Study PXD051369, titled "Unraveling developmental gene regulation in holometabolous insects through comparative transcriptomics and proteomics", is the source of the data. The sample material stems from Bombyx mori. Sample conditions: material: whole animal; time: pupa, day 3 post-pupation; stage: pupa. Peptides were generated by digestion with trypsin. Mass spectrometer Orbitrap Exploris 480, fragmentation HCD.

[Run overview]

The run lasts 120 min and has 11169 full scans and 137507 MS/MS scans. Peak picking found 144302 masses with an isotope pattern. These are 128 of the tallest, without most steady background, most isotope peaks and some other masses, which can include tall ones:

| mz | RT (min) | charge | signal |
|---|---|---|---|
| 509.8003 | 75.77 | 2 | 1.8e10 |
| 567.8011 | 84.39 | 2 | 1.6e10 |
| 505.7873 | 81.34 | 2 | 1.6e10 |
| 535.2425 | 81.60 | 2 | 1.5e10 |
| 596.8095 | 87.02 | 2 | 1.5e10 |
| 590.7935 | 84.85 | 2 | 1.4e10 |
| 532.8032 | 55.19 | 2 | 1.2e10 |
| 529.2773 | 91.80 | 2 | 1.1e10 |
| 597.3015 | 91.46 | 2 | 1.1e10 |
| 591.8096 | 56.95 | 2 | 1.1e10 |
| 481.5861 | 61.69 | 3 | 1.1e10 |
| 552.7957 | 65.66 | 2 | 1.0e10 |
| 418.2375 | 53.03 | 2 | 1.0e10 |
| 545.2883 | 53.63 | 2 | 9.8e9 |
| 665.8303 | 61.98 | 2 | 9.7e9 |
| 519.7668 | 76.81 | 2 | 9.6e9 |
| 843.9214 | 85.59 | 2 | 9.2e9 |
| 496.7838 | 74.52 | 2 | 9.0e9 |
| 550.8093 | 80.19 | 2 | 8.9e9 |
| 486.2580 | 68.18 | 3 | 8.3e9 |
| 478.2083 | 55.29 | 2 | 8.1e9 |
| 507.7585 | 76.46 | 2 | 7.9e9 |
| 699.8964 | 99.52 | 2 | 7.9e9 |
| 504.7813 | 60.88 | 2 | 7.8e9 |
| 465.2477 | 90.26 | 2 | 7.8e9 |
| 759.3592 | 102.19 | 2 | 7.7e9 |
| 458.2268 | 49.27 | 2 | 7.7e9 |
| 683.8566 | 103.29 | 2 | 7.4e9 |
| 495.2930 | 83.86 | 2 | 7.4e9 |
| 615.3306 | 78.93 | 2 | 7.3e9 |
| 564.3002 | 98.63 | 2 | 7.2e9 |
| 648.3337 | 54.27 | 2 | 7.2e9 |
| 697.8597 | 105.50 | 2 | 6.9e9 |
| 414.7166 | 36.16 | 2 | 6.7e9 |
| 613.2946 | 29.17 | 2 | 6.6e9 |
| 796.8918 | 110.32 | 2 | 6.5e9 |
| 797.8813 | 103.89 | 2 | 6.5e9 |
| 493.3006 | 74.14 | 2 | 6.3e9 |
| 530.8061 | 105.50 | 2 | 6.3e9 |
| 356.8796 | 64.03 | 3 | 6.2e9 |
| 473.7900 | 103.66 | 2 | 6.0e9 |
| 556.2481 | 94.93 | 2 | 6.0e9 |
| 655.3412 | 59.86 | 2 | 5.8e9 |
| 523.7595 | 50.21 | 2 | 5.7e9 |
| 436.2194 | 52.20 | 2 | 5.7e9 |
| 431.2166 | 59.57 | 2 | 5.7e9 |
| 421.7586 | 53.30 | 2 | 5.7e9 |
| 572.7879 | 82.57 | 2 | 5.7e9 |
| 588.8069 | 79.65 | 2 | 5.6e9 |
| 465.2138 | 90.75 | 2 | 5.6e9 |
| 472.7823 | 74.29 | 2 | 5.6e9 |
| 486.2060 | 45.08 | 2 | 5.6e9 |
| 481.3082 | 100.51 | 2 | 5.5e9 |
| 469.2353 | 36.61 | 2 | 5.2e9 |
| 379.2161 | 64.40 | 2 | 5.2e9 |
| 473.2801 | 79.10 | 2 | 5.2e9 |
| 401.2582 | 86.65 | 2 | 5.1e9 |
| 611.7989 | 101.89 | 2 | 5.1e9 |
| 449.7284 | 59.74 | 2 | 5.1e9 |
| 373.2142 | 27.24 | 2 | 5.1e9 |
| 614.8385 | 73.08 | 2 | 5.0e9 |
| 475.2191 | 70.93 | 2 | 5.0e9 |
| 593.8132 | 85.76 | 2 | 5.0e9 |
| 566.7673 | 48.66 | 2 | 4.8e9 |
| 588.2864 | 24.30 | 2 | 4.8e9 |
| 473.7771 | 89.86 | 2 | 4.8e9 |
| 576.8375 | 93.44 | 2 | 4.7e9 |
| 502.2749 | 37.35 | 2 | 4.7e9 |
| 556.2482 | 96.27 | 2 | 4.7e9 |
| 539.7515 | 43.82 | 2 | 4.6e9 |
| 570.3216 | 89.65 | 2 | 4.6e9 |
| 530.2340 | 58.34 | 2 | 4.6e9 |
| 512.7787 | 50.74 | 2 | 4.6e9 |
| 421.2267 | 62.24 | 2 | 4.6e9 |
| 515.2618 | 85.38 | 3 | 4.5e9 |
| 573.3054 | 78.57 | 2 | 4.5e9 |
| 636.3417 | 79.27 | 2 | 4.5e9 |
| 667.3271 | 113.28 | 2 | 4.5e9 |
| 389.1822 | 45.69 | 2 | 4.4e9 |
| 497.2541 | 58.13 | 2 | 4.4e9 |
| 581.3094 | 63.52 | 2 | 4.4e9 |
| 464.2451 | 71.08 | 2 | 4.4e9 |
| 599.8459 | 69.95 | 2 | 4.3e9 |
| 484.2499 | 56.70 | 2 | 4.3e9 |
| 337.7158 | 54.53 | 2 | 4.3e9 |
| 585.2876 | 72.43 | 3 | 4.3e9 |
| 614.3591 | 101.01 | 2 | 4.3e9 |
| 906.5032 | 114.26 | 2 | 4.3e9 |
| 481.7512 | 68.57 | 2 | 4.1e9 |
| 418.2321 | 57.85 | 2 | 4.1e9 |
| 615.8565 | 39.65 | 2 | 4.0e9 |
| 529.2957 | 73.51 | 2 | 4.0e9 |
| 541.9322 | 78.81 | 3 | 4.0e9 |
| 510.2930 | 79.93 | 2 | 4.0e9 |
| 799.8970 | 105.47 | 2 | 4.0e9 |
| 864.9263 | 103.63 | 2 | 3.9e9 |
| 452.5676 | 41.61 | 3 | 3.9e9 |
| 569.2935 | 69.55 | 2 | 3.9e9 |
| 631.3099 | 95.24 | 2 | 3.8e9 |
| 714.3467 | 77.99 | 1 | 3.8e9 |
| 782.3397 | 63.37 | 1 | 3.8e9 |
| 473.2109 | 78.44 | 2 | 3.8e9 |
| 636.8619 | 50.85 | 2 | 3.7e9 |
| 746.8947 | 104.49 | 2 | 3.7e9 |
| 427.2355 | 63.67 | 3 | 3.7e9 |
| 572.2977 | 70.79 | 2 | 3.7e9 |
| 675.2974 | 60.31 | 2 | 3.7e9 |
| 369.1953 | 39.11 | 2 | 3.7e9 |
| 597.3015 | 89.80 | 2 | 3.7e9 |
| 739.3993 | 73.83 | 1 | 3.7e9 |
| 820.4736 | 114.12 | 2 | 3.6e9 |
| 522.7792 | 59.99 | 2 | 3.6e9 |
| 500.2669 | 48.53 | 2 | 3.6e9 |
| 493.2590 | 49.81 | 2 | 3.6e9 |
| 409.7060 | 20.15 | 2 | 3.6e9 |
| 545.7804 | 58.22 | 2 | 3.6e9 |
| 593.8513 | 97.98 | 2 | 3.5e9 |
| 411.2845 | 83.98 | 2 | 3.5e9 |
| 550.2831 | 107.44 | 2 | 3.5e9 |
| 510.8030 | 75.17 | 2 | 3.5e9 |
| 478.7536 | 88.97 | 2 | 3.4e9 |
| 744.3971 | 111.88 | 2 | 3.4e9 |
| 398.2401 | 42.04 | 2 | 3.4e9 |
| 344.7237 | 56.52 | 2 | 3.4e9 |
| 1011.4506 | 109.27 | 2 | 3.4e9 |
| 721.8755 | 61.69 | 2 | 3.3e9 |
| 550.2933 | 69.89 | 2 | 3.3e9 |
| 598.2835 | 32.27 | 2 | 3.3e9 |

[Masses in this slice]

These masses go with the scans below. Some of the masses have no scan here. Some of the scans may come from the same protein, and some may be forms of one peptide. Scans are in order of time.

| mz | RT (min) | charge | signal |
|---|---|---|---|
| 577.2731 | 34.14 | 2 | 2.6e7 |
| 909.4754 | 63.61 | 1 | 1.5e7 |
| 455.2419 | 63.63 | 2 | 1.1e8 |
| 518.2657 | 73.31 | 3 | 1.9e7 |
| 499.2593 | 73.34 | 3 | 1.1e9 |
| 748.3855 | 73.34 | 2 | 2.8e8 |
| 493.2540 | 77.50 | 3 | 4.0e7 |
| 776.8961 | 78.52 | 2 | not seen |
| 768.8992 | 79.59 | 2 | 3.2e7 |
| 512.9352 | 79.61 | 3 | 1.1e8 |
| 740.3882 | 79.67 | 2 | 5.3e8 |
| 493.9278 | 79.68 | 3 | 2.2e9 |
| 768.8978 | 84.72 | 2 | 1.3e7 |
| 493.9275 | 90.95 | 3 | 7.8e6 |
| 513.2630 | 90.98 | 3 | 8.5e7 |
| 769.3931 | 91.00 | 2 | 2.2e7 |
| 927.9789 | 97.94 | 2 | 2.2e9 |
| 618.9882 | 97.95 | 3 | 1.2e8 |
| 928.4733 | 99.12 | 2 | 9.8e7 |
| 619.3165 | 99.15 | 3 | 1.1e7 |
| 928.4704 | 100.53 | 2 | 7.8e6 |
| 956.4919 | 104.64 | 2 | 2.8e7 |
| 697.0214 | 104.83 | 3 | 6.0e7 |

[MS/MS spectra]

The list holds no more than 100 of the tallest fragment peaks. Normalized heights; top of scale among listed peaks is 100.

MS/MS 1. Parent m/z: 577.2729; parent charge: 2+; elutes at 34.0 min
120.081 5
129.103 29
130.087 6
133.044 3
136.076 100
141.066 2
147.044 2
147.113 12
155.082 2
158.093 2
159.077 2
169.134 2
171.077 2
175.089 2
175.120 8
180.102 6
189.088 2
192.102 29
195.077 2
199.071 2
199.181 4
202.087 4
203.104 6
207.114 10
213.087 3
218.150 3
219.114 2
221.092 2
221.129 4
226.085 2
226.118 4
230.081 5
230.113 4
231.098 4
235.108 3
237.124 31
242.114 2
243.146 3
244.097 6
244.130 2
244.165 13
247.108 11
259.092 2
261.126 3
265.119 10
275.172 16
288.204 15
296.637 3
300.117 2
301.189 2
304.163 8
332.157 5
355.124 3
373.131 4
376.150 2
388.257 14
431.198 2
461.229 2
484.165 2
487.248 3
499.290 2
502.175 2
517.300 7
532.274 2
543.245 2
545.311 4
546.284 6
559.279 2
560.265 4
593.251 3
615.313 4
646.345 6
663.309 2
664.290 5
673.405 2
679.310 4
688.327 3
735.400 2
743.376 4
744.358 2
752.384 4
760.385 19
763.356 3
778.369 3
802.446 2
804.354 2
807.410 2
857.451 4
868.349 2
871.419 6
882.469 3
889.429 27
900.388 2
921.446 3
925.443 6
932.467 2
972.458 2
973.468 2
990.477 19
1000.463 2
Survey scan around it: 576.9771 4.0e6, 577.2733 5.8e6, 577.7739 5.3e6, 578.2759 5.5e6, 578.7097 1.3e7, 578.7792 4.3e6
Interpretation: YTENEELGAK
Confidence: high
Peak labels:
129.103,y1-H2O
130.087,y1-NH3
136.076,Imm-Y
147.113,y1
203.104,int(TE-CO)
213.087,int(TE-H2O)
218.150,y2
231.098,int(TE)
237.124,a2
247.108,b2-H2O
259.092,int(EE)
265.119,b2
275.172,y3
376.150,b3-H2O
388.257,y4
499.290,y5-H2O
517.300,y5
646.345,y6
760.385,y7
871.419,y8-H2O
889.429,y8
972.458,y9-H2O
973.468,y9-H2O isotope
990.477,y9

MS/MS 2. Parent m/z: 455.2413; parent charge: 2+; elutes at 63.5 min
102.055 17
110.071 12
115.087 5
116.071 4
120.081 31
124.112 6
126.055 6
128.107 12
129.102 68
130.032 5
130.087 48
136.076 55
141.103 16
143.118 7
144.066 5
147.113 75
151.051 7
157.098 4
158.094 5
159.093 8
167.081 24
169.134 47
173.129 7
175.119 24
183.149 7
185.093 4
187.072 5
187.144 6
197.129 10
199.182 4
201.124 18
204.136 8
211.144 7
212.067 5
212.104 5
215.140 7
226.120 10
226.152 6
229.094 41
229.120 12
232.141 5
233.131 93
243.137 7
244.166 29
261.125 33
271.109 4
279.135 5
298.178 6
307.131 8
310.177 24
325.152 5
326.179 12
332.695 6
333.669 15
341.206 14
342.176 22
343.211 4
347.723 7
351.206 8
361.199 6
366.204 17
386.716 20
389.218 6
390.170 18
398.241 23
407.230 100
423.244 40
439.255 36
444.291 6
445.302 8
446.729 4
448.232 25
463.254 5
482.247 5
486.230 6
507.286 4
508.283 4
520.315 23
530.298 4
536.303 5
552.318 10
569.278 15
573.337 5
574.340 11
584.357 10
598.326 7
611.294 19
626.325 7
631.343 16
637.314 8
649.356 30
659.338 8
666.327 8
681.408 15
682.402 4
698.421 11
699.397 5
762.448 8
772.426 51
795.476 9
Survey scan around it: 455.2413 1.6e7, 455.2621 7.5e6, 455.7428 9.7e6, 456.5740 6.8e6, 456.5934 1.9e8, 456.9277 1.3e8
Interpretation: M(ox)IELPYK
Confidence: high
Peak labels:
102.055,Imm-E
129.102,y1-H2O
130.087,y1-NH3
136.076,Imm-Y
147.113,y1
197.129,b2-CH4SO
233.131,a2
261.125,b2
310.177,y2
389.218,y3-H2O
390.170,b3
407.230,y3
423.244,p-CH4SO++
439.255,b4-CH4SO
446.729,p-NH3++
520.315,y4
631.343,y5-H2O
649.356,y5
762.448,y6

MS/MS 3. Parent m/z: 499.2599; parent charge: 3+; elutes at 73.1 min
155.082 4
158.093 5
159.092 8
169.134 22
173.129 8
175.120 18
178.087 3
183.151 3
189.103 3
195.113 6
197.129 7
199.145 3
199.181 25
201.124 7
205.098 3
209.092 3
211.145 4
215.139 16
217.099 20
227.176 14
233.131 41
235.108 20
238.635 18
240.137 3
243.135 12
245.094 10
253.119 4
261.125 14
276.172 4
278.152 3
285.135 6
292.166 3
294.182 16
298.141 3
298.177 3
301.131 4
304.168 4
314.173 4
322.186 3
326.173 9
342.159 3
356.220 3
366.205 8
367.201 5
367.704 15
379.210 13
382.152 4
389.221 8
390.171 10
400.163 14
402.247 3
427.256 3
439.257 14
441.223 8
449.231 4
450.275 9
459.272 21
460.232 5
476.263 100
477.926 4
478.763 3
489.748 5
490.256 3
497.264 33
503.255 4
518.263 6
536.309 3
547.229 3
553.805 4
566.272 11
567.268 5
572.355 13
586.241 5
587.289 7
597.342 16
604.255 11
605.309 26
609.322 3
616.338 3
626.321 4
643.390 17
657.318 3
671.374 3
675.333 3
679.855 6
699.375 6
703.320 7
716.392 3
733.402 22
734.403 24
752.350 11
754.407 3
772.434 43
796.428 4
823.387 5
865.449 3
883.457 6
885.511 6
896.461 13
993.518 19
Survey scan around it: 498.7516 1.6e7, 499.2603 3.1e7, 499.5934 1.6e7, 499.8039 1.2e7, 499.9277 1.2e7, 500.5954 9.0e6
Relative to scan 2, the neutral mass is about 586.29 Da heavier. Recurring here: scan 2's b2 and b3. Moved by the same mass: scan 2's y1 to 733.402 (y6 here), y2 to 896.461 (y7 here), y3 to 993.518 (y8 here).
Interpretation: M(ox)IELPYKEPGFR
Confidence: high
Peak labels:
158.093,y1-NH3
175.120,y1
197.129,b2-CH4SO
233.131,a2
238.635,y4++
261.125,b2
322.186,y2
326.173,b3-CH4SO
367.201,y6++
379.210,y3
389.221,int(PYK)
390.171,b3
439.257,b4-CH4SO
476.263,y4
477.926,p-CH4SO+++
497.264,y8++
503.255,b4
518.263,int(PYKE)
536.309,b5-CH4SO
553.805,y9++
605.309,y5
609.322,y10-H2O++
699.375,b6-CH4SO
733.402,y6
896.461,y7
993.518,y8
Probably co-isolated: LLEALGGAVR [z=2] - b2 227.176, b3 356.220, y4 402.247, b4 427.256, y5 459.272, y6 572.355, y7 643.390, y8 772.434

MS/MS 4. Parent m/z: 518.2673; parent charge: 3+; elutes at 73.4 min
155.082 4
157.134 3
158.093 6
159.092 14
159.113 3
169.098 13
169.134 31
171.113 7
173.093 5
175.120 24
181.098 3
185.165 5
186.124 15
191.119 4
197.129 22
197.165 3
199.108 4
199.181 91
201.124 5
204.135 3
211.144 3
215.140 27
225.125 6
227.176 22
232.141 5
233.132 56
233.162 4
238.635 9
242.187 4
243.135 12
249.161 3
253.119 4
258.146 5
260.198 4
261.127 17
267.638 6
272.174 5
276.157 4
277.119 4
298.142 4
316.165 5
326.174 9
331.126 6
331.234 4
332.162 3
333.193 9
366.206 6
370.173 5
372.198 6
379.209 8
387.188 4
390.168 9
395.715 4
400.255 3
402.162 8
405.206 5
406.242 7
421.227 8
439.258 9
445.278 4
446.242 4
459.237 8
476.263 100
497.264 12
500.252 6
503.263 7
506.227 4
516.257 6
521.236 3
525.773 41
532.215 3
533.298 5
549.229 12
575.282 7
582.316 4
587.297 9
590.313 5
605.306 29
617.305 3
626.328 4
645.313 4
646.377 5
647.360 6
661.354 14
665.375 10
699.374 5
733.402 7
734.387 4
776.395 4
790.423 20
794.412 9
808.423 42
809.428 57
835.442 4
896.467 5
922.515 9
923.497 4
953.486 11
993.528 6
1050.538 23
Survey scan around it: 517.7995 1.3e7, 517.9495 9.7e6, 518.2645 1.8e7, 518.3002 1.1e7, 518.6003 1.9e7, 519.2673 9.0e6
Relative to scan 3, this peptide measures about 57.02 Da heavier. Recurring here: that scan's b2, b3, y1, y3, y4, y4++ and y5. Moved by the same mass, divided by the ion's charge: scan 3's y6 to 790.423, y6++ to 395.715, y7 to 953.486, y8 to 1050.538, y8++ to 525.773.
Interpretation: M(ox)IELPYK(cam)EPGFR
Confidence: medium
Peak labels:
158.093,y1-NH3
175.120,y1
197.129,b2-CH4SO
233.132,a2
238.635,y4++
261.127,b2
326.174,b3-CH4SO
379.209,y3
390.168,b3
395.715,y6++
439.258,b4-CH4SO
446.242,int(PYK(cam))
459.237,y4-NH3
476.263,y4
525.773,y8++
575.282,int(PYK(cam)E)
582.316,y9++
587.297,y5-H2O
605.306,y5
699.374,b6-CH4SO
790.423,y6
953.486,y7
1050.538,y8

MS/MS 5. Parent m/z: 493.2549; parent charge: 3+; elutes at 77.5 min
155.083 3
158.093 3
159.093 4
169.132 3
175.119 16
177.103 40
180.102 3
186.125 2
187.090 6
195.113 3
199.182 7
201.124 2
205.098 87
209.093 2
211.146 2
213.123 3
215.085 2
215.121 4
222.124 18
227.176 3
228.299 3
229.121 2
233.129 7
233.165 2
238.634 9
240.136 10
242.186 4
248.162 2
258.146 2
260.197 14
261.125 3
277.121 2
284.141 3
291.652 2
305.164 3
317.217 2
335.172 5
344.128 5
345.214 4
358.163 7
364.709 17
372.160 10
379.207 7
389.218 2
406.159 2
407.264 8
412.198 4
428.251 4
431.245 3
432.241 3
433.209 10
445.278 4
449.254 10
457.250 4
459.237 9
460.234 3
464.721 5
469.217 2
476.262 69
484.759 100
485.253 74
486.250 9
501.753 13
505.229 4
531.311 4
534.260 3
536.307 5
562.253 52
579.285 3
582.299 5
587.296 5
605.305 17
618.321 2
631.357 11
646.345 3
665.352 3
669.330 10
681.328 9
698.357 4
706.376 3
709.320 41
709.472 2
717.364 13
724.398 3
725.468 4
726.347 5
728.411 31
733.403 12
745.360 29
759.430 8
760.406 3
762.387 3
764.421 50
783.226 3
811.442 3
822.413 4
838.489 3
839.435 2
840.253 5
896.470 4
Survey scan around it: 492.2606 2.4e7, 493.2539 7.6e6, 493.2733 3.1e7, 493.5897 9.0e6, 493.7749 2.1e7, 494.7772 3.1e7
Against scan 3, this peptide measures about 18.01 Da lighter. The peaks in common include scan 3's b2, y1, y3, y4, y4++, y5, y6 and y7. Shifted by that mass: that scan's b3 to 372.160.
Interpretation: M(ox)IE(-h2o)LPYKEPGFR
Confidence: fairly high
Peak labels:
158.093,y1-NH3
175.119,y1
233.129,a2
238.634,y4++
261.125,b2
305.164,y2-NH3
372.160,b3
379.207,y3
389.218,int(PYK)
459.237,y4-NH3
476.262,y4
501.753,b8++
582.299,b5
587.296,y5-H2O
605.305,y5
717.364,a6
733.403,y6
745.360,b6
896.470,y7

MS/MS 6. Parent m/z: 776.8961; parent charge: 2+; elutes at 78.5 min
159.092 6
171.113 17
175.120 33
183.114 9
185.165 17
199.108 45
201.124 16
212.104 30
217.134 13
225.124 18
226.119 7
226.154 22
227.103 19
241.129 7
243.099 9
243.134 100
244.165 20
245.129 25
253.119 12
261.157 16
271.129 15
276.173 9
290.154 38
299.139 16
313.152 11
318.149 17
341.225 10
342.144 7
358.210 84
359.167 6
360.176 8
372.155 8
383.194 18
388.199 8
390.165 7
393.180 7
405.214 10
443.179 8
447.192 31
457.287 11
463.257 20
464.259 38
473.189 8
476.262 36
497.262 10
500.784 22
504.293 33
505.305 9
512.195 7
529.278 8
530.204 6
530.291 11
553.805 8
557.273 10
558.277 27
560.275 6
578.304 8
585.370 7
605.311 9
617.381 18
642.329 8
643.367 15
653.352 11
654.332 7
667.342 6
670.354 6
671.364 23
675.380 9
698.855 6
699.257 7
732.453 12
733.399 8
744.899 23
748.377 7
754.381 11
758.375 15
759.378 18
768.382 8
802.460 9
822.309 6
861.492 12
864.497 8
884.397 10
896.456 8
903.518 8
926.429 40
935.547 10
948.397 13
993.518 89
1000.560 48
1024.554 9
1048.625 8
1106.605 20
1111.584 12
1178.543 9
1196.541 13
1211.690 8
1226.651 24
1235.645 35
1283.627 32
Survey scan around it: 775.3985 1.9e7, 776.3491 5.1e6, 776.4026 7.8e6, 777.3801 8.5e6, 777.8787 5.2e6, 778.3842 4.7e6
Relative to scan 3, the neutral mass is about 57.02 Da heavier. The peaks in common include that scan's y1, y4, y5, y6, y7, y8, y8++ and y9++. Moved by the same mass: scan 3's b2 to 318.149, b3 to 447.192, b4 to 560.275.
Interpretation: (cam)-M(ox)IELPYKEPGFR
Confidence: low
Peak labels:
175.120,y1
290.154,a2
318.149,b2
383.194,b3-CH4SO
447.192,b3
476.262,y4
497.262,y8++
553.805,y9++
560.275,b4
605.311,y5
733.399,y6
744.899,p-CH4SO++
768.382,p-NH3++
896.456,y7
993.518,y8
1106.605,y9
1235.645,y10

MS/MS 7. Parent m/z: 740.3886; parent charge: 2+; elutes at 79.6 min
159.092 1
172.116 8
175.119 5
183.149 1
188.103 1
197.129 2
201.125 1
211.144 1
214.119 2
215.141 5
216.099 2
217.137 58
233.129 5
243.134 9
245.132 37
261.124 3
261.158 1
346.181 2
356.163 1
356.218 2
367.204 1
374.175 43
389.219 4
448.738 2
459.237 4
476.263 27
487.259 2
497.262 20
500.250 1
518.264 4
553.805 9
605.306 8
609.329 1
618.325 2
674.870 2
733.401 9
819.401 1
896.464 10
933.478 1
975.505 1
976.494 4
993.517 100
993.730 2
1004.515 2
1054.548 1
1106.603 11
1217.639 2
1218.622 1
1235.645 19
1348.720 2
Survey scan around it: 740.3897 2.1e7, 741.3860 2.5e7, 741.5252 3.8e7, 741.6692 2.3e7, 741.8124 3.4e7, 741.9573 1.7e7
Against scan 3, this peptide measures about 16.00 Da lighter. Recurring here: scan 3's y4, y5, y6, y6++, y7, y8, y8++ and y9++. Moved by the same mass: scan 3's b2 to 245.132, b3 to 374.175, b4 to 487.259.
Interpretation: MIELPYKEPGFR
Confidence: high
Peak labels:
175.119,y1
183.149,int(LP-CO)
211.144,int(LP)
215.141,int(IE-CO)
217.137,a2
233.129,int(PY-CO)
243.134,int(IE)
245.132,b2
261.124,int(PY)
346.181,a3
356.163,b3-H2O
356.218,int(IEL)
367.204,y6++
374.175,b3
389.219,int(PYK)
448.738,y7++
459.237,y4-NH3
476.263,y4
487.259,b4
497.262,y8++
518.264,int(PYKE)
553.805,y9++
605.306,y5
618.325,y10++
674.870,y11++
733.401,y6
896.464,y7
975.505,y8-H2O
976.494,y8-NH3
993.517,y8
1004.515,b8
1106.603,y9
1217.639,y10-H2O
1218.622,y10-NH3
1235.645,y10
1348.720,y11

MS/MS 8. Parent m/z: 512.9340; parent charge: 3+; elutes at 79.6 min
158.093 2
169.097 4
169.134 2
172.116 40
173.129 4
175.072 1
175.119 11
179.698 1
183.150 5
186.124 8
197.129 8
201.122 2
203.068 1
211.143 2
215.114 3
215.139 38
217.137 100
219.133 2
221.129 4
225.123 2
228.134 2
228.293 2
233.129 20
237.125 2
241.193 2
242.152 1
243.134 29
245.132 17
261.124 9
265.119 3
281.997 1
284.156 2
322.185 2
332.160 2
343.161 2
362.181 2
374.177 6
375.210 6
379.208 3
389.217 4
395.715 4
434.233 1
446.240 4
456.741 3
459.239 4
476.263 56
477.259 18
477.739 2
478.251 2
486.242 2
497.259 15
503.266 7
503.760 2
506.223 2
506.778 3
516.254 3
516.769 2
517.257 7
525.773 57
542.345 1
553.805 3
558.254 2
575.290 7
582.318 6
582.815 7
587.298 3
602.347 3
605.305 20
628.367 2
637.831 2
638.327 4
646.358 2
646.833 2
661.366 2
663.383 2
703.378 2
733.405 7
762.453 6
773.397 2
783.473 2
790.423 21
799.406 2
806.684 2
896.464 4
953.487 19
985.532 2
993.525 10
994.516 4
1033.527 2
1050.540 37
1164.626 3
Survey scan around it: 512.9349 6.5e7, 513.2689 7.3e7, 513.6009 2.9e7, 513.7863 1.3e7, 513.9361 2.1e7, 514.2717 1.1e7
Relative to scan 7, the neutral mass is about 57.02 Da heavier. The peaks in common include scan 7's b2, b3, y1, y4 and y5. Shifted by that mass, divided by the ion's charge: scan 7's y6 to 790.423, y6++ to 395.715, y7 to 953.487, y8 to 1050.540, y8++ to 525.773.
Interpretation: MIELPYK(cam)EPGFR
Confidence: fairly high
Peak labels:
158.093,y1-NH3
175.119,y1
183.150,int(LP-CO)
211.143,int(LP)
215.139,int(IE-CO)
217.137,a2
225.123,int(IE-H2O)
233.129,int(PY-CO)
243.134,int(IE)
245.132,b2
261.124,int(PY)
322.185,y2
362.181,y3-NH3
374.177,b3
379.208,y3
395.715,y6++
446.240,int(PYK(cam))
459.239,y4-NH3
476.263,y4
516.769,y8-H2O++
517.257,y8-NH3++
525.773,y8++
582.318,y9++
582.815,y9++ isotope
587.298,y5-H2O
605.305,y5
637.831,y10-H2O++
638.327,y10-NH3++
646.833,y10++
703.378,y11++
773.397,y6-NH3
790.423,y6
953.487,y7
1050.540,y8

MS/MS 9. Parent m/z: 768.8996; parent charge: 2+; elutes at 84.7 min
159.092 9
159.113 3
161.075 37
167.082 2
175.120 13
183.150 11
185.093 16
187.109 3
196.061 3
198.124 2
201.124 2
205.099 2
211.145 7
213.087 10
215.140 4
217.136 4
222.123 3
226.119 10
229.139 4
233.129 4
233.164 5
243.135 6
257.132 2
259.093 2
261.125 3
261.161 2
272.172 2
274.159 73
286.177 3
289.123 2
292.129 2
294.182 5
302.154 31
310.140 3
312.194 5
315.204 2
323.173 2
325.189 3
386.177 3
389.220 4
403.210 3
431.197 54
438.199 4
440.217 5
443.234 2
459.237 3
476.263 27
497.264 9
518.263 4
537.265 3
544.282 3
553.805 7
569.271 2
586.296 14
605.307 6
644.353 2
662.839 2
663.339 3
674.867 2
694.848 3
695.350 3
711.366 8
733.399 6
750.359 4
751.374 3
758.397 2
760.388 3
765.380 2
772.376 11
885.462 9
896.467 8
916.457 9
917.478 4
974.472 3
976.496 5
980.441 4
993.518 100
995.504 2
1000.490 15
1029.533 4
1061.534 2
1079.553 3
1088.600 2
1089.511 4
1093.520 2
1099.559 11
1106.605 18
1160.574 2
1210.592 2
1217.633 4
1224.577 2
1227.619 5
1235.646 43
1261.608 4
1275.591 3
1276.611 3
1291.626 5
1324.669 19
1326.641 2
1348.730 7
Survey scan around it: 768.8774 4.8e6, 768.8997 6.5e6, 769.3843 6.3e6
Interpretation: M(cam)IELPYKEPGFR
Confidence: low
Other contenders: (cam)-MIELPYKEPGFR (low)
These differ only in where the modification sits.
Peak labels, assuming the first:
161.075,a1
175.120,y1
183.150,int(LP-CO)
205.099,int(GF)
211.145,int(LP)
215.140,int(IE-CO)
233.129,int(PY-CO)
243.135,int(IE)
261.125,int(PY)
274.159,a2
302.154,b2
389.220,int(PYK)
431.197,b3
459.237,y4-NH3
476.263,y4
497.264,y8++
518.263,int(PYKE)
544.282,b4
553.805,y9++
605.307,y5
674.867,y11++
733.399,y6
760.388,p-NH3++
896.467,y7
976.496,y8-NH3
993.518,y8
1061.534,b8
1088.600,y9-H2O
1106.605,y9
1217.633,y10-H2O
1235.646,y10
1348.730,y11

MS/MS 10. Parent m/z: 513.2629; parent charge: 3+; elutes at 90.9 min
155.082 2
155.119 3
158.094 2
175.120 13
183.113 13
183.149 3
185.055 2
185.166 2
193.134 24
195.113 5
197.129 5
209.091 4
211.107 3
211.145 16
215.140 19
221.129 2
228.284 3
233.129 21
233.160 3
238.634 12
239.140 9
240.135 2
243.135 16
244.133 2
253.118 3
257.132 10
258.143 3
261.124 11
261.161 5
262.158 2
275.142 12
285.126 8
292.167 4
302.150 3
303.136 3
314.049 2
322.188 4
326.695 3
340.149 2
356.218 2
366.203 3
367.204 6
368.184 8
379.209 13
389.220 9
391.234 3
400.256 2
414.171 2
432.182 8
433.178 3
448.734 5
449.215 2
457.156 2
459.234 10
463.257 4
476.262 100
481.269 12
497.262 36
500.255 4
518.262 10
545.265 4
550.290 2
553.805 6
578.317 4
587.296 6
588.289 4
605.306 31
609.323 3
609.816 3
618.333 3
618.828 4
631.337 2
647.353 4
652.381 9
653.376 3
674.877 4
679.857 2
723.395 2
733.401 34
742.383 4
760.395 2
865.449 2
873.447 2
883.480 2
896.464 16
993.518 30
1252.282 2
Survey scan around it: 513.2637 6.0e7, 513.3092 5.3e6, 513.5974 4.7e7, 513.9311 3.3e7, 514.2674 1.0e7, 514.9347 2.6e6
Against scan 3, this peptide measures about 42.01 Da heavier. Shared peaks include scan 3's y4++, y5, y6, y6++, y7, y8, y8++ and y9++. Shifted by that mass: scan 3's b2 to 303.136, b3 to 432.182, b4 to 545.265.
Interpretation: (ac)-M(ox)IELPYKEPGFR
Confidence: fairly high
Peak labels:
155.082,int(PG)
158.094,y1-NH3
175.120,y1
183.149,int(LP-CO)
211.145,int(LP)
215.140,int(IE-CO)
233.129,int(PY-CO)
238.634,y4++
239.140,b2-CH4SO
240.135,int(KE-H2O)
243.135,int(IE)
258.143,int(KE)
261.124,int(PY)
275.142,a2
285.126,b2-H2O
292.167,int(YK)
302.150,int(PGF)
303.136,b2
322.188,y2
356.218,int(IEL)
367.204,y6++
368.184,b3-CH4SO
379.209,y3
389.220,int(PYK)
414.171,b3-H2O
432.182,b3
448.734,y7++
459.234,y4-NH3
476.262,y4
481.269,b4-CH4SO
497.262,y8++
518.262,int(PYKE)
545.265,b4
553.805,y9++
578.317,b5-CH4SO
587.296,y5-H2O
605.306,y5
609.323,y10-H2O++
609.816,y10-NH3++
733.401,y6
896.464,y7
993.518,y8

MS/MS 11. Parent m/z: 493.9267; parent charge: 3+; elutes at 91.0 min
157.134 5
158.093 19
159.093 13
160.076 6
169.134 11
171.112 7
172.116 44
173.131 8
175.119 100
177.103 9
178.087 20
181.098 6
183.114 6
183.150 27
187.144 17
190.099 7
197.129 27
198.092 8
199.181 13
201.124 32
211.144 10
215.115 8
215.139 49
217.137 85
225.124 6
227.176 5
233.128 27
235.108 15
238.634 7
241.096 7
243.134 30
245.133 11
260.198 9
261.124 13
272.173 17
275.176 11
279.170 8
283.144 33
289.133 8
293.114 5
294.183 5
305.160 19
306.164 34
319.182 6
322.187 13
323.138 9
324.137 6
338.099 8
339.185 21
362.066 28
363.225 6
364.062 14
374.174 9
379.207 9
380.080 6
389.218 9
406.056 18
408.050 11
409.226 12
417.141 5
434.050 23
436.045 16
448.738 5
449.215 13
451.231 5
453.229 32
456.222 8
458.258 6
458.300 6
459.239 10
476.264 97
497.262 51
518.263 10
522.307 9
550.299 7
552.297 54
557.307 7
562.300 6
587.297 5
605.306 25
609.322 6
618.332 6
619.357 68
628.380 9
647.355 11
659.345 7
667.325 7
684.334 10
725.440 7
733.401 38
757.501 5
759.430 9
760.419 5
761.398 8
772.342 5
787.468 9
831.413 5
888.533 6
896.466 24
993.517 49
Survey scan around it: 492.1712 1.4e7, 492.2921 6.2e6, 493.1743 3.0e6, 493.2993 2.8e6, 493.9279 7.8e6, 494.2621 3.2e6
Same neutral mass as scan 7, at another charge, but 11 min later. The peaks in common include that scan's y4, y5, y6, y7, y7++, y8, y8++ and y10++.
Interpretation: MIELPYKEPGFR
Confidence: high
Peak labels:
158.093,y1-NH3
175.119,y1
217.137,a2
238.634,y4++
245.133,b2
305.160,y2-NH3
322.187,y2
374.174,b3
379.207,y3
389.218,int(PYK)
448.738,y7++
459.239,y4-NH3
476.264,y4
497.262,y8++
518.263,int(PYKE)
587.297,y5-H2O
605.306,y5
609.322,y10-H2O++
618.332,y10++
733.401,y6
896.466,y7
993.517,y8

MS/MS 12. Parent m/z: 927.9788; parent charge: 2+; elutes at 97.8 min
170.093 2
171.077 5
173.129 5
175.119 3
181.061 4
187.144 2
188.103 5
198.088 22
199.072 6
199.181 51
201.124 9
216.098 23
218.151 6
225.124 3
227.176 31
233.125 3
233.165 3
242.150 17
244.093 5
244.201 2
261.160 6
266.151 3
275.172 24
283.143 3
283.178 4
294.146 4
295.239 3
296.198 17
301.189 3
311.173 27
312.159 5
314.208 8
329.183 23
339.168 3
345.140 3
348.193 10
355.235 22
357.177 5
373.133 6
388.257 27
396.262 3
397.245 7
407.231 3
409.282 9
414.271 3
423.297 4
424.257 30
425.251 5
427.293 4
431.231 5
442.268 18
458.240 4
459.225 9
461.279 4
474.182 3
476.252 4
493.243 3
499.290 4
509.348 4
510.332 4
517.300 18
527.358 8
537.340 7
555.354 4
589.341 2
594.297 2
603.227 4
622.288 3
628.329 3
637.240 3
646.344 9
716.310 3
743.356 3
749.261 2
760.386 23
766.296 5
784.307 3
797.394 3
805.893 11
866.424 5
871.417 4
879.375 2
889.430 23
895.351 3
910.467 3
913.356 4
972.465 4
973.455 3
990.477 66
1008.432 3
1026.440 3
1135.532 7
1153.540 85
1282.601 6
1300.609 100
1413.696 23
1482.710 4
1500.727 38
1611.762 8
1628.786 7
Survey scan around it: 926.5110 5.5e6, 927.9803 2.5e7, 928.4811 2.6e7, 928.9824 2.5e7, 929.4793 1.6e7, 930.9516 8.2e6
Against scan 1, this peptide measures about 701.41 Da heavier. The peaks in common include that scan's y2, y3, y4, y5, y6, y7, y8 and y9.
Interpretation: LLQSLFYTENEELGAK
Confidence: high
Peak labels:
188.103,int(QS-CO)
198.088,int(QS-H2O)
199.181,a2
201.124,y2-NH3
216.098,int(QS)
218.151,y2
227.176,b2
233.165,int(LF-CO)
242.150,int(LQ)
244.093,int(EN)
261.160,int(LF)
275.172,y3
311.173,int(LQS-H2O)
329.183,int(LQS)
345.140,int(TEN)
348.193,int(SLF)
355.235,b3
388.257,y4
414.271,a4
424.257,b4-H2O
442.268,b4
474.182,int(TENE)
476.252,int(QSLF)
499.290,y5-H2O
517.300,y5
527.358,a5
537.340,b5-H2O
555.354,b5
628.329,y6-H2O
646.344,y6
743.356,y7-NH3
760.386,y7
805.893,y14-H2O++
871.417,y8-H2O
889.430,y8
972.465,y9-H2O
973.455,y9-NH3
990.477,y9
1135.532,y10-H2O
1153.540,y10
1282.601,y11-H2O
1300.609,y11
1413.696,y12
1482.710,y13-H2O
1500.727,y13
1611.762,y14-NH3
1628.786,y14

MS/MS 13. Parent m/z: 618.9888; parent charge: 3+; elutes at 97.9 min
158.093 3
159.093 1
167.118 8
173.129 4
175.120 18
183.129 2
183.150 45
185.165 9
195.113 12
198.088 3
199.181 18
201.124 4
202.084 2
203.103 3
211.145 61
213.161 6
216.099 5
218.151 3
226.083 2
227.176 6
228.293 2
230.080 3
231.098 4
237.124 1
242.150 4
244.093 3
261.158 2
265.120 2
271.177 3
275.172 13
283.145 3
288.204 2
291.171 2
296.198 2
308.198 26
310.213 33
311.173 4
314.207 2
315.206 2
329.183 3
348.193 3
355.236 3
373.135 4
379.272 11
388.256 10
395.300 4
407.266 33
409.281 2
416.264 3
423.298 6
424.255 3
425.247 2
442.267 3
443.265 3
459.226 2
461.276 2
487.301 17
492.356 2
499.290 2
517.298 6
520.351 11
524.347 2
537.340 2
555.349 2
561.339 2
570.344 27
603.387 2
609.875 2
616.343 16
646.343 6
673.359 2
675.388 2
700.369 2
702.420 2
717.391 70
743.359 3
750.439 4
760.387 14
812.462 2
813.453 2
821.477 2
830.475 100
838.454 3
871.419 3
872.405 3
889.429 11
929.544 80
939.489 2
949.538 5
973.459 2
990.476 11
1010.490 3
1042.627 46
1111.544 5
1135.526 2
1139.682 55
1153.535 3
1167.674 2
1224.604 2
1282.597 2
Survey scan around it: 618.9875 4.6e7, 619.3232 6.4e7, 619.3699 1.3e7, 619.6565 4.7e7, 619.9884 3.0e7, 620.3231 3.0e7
Same neutral mass as scan 12, in a different charge state and at about the same time. The peaks in common include that scan's y3, y4, y5, y6, y7, y8, y9 and y10.
Interpretation: LLQSLFYTENEELGAK
Confidence: fairly high
Peak labels:
199.181,a2
201.124,y2-NH3
218.151,y2
227.176,b2
275.172,y3
355.236,b3
388.256,y4
424.255,b4-H2O
425.247,b4-NH3
442.267,b4
499.290,y5-H2O
517.298,y5
537.340,b5-H2O
555.349,b5
646.343,y6
702.420,b6
743.359,y7-NH3
760.387,y7
872.405,y8-NH3
889.429,y8
973.459,y9-NH3
990.476,y9
1135.526,y10-H2O
1153.535,y10
1282.597,y11-H2O

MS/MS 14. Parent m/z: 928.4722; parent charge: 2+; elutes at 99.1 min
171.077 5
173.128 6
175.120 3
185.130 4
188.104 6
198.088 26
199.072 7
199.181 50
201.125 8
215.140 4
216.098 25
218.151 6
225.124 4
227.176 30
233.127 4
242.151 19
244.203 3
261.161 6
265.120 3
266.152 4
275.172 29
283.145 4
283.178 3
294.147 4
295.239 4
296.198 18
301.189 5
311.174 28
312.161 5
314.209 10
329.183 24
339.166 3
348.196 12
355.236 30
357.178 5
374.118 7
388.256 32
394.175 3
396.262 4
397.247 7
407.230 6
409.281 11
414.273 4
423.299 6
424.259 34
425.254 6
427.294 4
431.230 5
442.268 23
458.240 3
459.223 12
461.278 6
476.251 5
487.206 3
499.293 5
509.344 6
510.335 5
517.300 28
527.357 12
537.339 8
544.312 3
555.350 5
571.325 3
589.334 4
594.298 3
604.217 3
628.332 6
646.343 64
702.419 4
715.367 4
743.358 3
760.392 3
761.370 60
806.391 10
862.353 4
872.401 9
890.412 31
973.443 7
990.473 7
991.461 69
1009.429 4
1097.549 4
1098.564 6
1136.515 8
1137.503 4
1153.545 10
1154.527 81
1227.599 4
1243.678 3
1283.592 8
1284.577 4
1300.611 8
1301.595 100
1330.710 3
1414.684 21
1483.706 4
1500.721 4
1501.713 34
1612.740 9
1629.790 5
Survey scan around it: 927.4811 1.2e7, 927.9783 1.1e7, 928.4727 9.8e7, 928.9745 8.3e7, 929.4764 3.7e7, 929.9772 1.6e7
Compared with scan 13, this peptide measures about 0.99 Da heavier. Shared peaks include scan 13's b4, b5, b6, y2, y3, y4, y5 and y6. Shifted by that mass: that scan's y7 to 761.370, y8 to 890.412, y9 to 991.461, y10 to 1154.527.
Interpretation: LLQSLFYTEN(deam)EELGAK
Confidence: high
Peak labels:
188.104,int(QS-CO)
198.088,int(QS-H2O)
199.181,a2
201.125,y2-NH3
216.098,int(QS)
218.151,y2
227.176,b2
242.151,int(LQ)
261.161,int(LF)
265.120,int(YT)
275.172,y3
311.174,int(LQS-H2O)
329.183,int(LQS)
348.196,int(SLF)
355.236,b3
374.118,int(EN(deam)E)
388.256,y4
414.273,a4
424.259,b4-H2O
442.268,b4
476.251,int(QSLF)
487.206,int(N(deam)EEL)
499.293,y5-H2O
517.300,y5
527.357,a5
537.339,b5-H2O
555.350,b5
628.332,y6-H2O
646.343,y6
702.419,b6
743.358,y7-H2O
761.370,y7
806.391,y14-H2O++
872.401,y8-H2O
890.412,y8
973.443,y9-H2O
991.461,y9
1136.515,y10-H2O
1137.503,y10-NH3
1154.527,y10
1283.592,y11-H2O
1284.577,y11-NH3
1301.595,y11
1414.684,y12
1483.706,y13-H2O
1501.713,y13
1612.740,y14-NH3

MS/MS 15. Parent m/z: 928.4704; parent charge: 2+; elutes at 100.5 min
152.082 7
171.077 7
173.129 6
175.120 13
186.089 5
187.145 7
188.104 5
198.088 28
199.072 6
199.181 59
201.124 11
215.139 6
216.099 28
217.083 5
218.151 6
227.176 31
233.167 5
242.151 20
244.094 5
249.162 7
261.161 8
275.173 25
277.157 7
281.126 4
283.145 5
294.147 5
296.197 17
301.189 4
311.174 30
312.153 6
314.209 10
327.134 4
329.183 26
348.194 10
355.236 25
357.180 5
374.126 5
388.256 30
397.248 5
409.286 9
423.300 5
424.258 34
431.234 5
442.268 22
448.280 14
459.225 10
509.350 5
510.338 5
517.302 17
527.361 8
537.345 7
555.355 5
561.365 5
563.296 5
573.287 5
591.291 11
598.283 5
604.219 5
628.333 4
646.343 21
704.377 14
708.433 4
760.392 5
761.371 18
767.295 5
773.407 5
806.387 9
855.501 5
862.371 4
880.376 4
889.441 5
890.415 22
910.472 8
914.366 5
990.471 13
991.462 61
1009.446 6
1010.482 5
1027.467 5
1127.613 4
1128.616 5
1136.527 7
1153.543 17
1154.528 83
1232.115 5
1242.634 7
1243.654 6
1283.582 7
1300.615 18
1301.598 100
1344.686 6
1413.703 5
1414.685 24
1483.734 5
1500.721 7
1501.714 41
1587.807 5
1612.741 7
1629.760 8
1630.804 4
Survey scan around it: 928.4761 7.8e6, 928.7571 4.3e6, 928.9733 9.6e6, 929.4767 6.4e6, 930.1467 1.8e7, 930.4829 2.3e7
Same precursor as scan 14. Recurring here: scan 14's y6, y7, y8, y9, y10, y11, y12 and y13.
Interpretation: LLQSLFYTEN(deam)EELGAK
Confidence: high
Peak labels:
188.104,int(QS-CO)
198.088,int(QS-H2O)
199.181,a2
201.124,y2-NH3
216.099,int(QS)
218.151,y2
227.176,b2
233.167,int(LF-CO)
242.151,int(LQ)
261.161,int(LF)
275.173,y3
311.174,int(LQS-H2O)
329.183,int(LQS)
348.194,int(SLF)
355.236,b3
388.256,y4
424.258,b4-H2O
442.268,b4
517.302,y5
527.361,a5
537.345,b5-H2O
555.355,b5
628.333,y6-H2O
646.343,y6
761.371,y7
806.387,y14-H2O++
890.415,y8
991.462,y9
1136.527,y10-H2O
1154.528,y10
1283.582,y11-H2O
1301.598,y11
1414.685,y12
1501.714,y13
1612.741,y14-NH3
1629.760,y14

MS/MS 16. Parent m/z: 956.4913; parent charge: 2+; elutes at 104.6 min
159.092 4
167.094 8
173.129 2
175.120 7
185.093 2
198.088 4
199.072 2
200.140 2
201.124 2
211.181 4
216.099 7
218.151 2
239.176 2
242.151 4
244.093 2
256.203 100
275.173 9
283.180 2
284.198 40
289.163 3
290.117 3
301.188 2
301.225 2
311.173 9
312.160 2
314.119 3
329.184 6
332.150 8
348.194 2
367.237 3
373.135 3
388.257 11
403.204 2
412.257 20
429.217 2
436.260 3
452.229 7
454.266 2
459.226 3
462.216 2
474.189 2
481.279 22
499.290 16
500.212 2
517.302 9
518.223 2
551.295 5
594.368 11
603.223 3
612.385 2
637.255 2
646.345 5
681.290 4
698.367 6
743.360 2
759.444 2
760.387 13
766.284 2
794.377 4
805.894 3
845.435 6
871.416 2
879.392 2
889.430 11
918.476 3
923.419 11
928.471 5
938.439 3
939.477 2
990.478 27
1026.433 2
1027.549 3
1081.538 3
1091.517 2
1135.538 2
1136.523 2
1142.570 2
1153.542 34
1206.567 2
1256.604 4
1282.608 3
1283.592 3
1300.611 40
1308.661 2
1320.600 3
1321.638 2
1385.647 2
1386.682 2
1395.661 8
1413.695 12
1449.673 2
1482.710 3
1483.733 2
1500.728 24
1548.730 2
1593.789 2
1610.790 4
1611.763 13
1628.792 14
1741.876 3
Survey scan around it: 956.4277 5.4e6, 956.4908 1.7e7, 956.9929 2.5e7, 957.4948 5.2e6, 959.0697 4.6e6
Relative to scan 13, this peptide measures about 57.02 Da heavier. Recurring here: that scan's y3, y4, y5, y6, y7, y8, y9 and y10. Shifted by that mass: scan 13's b2 to 284.198, b3 to 412.257, b4 to 499.290, b6 to 759.444.
Interpretation: (cam)-LLQSLFYTENEELGAK
Confidence: fairly high
Peak labels:
198.088,int(QS-H2O)
200.140,y2-H2O
201.124,y2-NH3
216.099,int(QS)
218.151,y2
242.151,int(LQ)
244.093,int(EN)
256.203,a2
275.173,y3
284.198,b2
311.173,int(LQS-H2O)
329.184,int(LQS)
348.194,int(SLF)
373.135,int(ENE)
388.257,y4
412.257,b3
474.189,int(TENE)
481.279,b4-H2O
499.290,b4
517.302,y5
594.368,b5-H2O
646.345,y6
743.360,y7-NH3
759.444,b6
760.387,y7
805.894,y14-H2O++
871.416,y8-H2O
889.430,y8
990.478,y9
1135.538,y10-H2O
1136.523,y10-NH3
1153.542,y10
1282.608,y11-H2O
1283.592,y11-NH3
1300.611,y11
1413.695,y12
1482.710,y13-H2O
1500.728,y13
1610.790,y14-H2O
1611.763,y14-NH3
1628.792,y14
1741.876,y15

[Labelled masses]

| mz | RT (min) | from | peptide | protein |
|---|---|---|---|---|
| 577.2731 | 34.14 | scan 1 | YTENEELGAK | Antichymotrypsin-1 (Q03383) |
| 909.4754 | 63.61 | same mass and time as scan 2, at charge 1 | M(ox)IELPYK | Antichymotrypsin-1 (Q03383) |
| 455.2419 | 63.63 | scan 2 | M(ox)IELPYK | Antichymotrypsin-1 (Q03383) |
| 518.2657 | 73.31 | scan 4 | M(ox)IELPYK(cam)EPGFR (uncertain) | Antichymotrypsin-1 (Q03383), if the peptide is right |
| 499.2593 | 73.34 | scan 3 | M(ox)IELPYKEPGFR | Antichymotrypsin-1 (Q03383) |
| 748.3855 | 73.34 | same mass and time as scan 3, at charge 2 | M(ox)IELPYKEPGFR | Antichymotrypsin-1 (Q03383) |
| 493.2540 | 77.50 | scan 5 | M(ox)IE(-h2o)LPYKEPGFR | Antichymotrypsin-1 (Q03383) |
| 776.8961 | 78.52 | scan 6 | (cam)-M(ox)IELPYKEPGFR (uncertain) | Antichymotrypsin-1 (Q03383), if the peptide is right |
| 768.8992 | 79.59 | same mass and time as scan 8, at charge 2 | MIELPYK(cam)EPGFR | Antichymotrypsin-1 (Q03383) |
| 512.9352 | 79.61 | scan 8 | MIELPYK(cam)EPGFR | Antichymotrypsin-1 (Q03383) |
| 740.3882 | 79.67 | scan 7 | MIELPYKEPGFR | Antichymotrypsin-1 (Q03383) |
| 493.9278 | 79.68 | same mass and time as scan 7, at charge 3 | MIELPYKEPGFR | Antichymotrypsin-1 (Q03383) |
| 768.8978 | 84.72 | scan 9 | M(cam)IELPYKEPGFR (site uncertain) | Antichymotrypsin-1 (Q03383) |
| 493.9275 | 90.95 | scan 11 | MIELPYKEPGFR | Antichymotrypsin-1 (Q03383) |
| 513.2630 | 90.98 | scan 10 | (ac)-M(ox)IELPYKEPGFR | Antichymotrypsin-1 (Q03383) |
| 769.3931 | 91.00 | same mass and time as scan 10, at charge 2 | (ac)-M(ox)IELPYKEPGFR | Antichymotrypsin-1 (Q03383) |
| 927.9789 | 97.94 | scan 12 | LLQSLFYTENEELGAK | Antichymotrypsin-1 (Q03383) |
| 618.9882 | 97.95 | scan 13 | LLQSLFYTENEELGAK | Antichymotrypsin-1 (Q03383) |
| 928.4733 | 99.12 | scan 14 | LLQSLFYTEN(deam)EELGAK | Antichymotrypsin-1 (Q03383) |
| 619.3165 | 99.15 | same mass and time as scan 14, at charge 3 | LLQSLFYTEN(deam)EELGAK | Antichymotrypsin-1 (Q03383) |
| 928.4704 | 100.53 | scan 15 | LLQSLFYTEN(deam)EELGAK | Antichymotrypsin-1 (Q03383) |
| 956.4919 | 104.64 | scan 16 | (cam)-LLQSLFYTENEELGAK | Antichymotrypsin-1 (Q03383) |
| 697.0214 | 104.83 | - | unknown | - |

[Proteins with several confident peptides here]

- Scans 1, 2, 3, 5, 7, 8, 9, 10, 11, 12, 13, 14, 15 and 16: 4 peptides of Antichymotrypsin-1 (Q03383). These scans cover residues 222-249 of its 400 residues. Scans 4 and 6 may belong here too.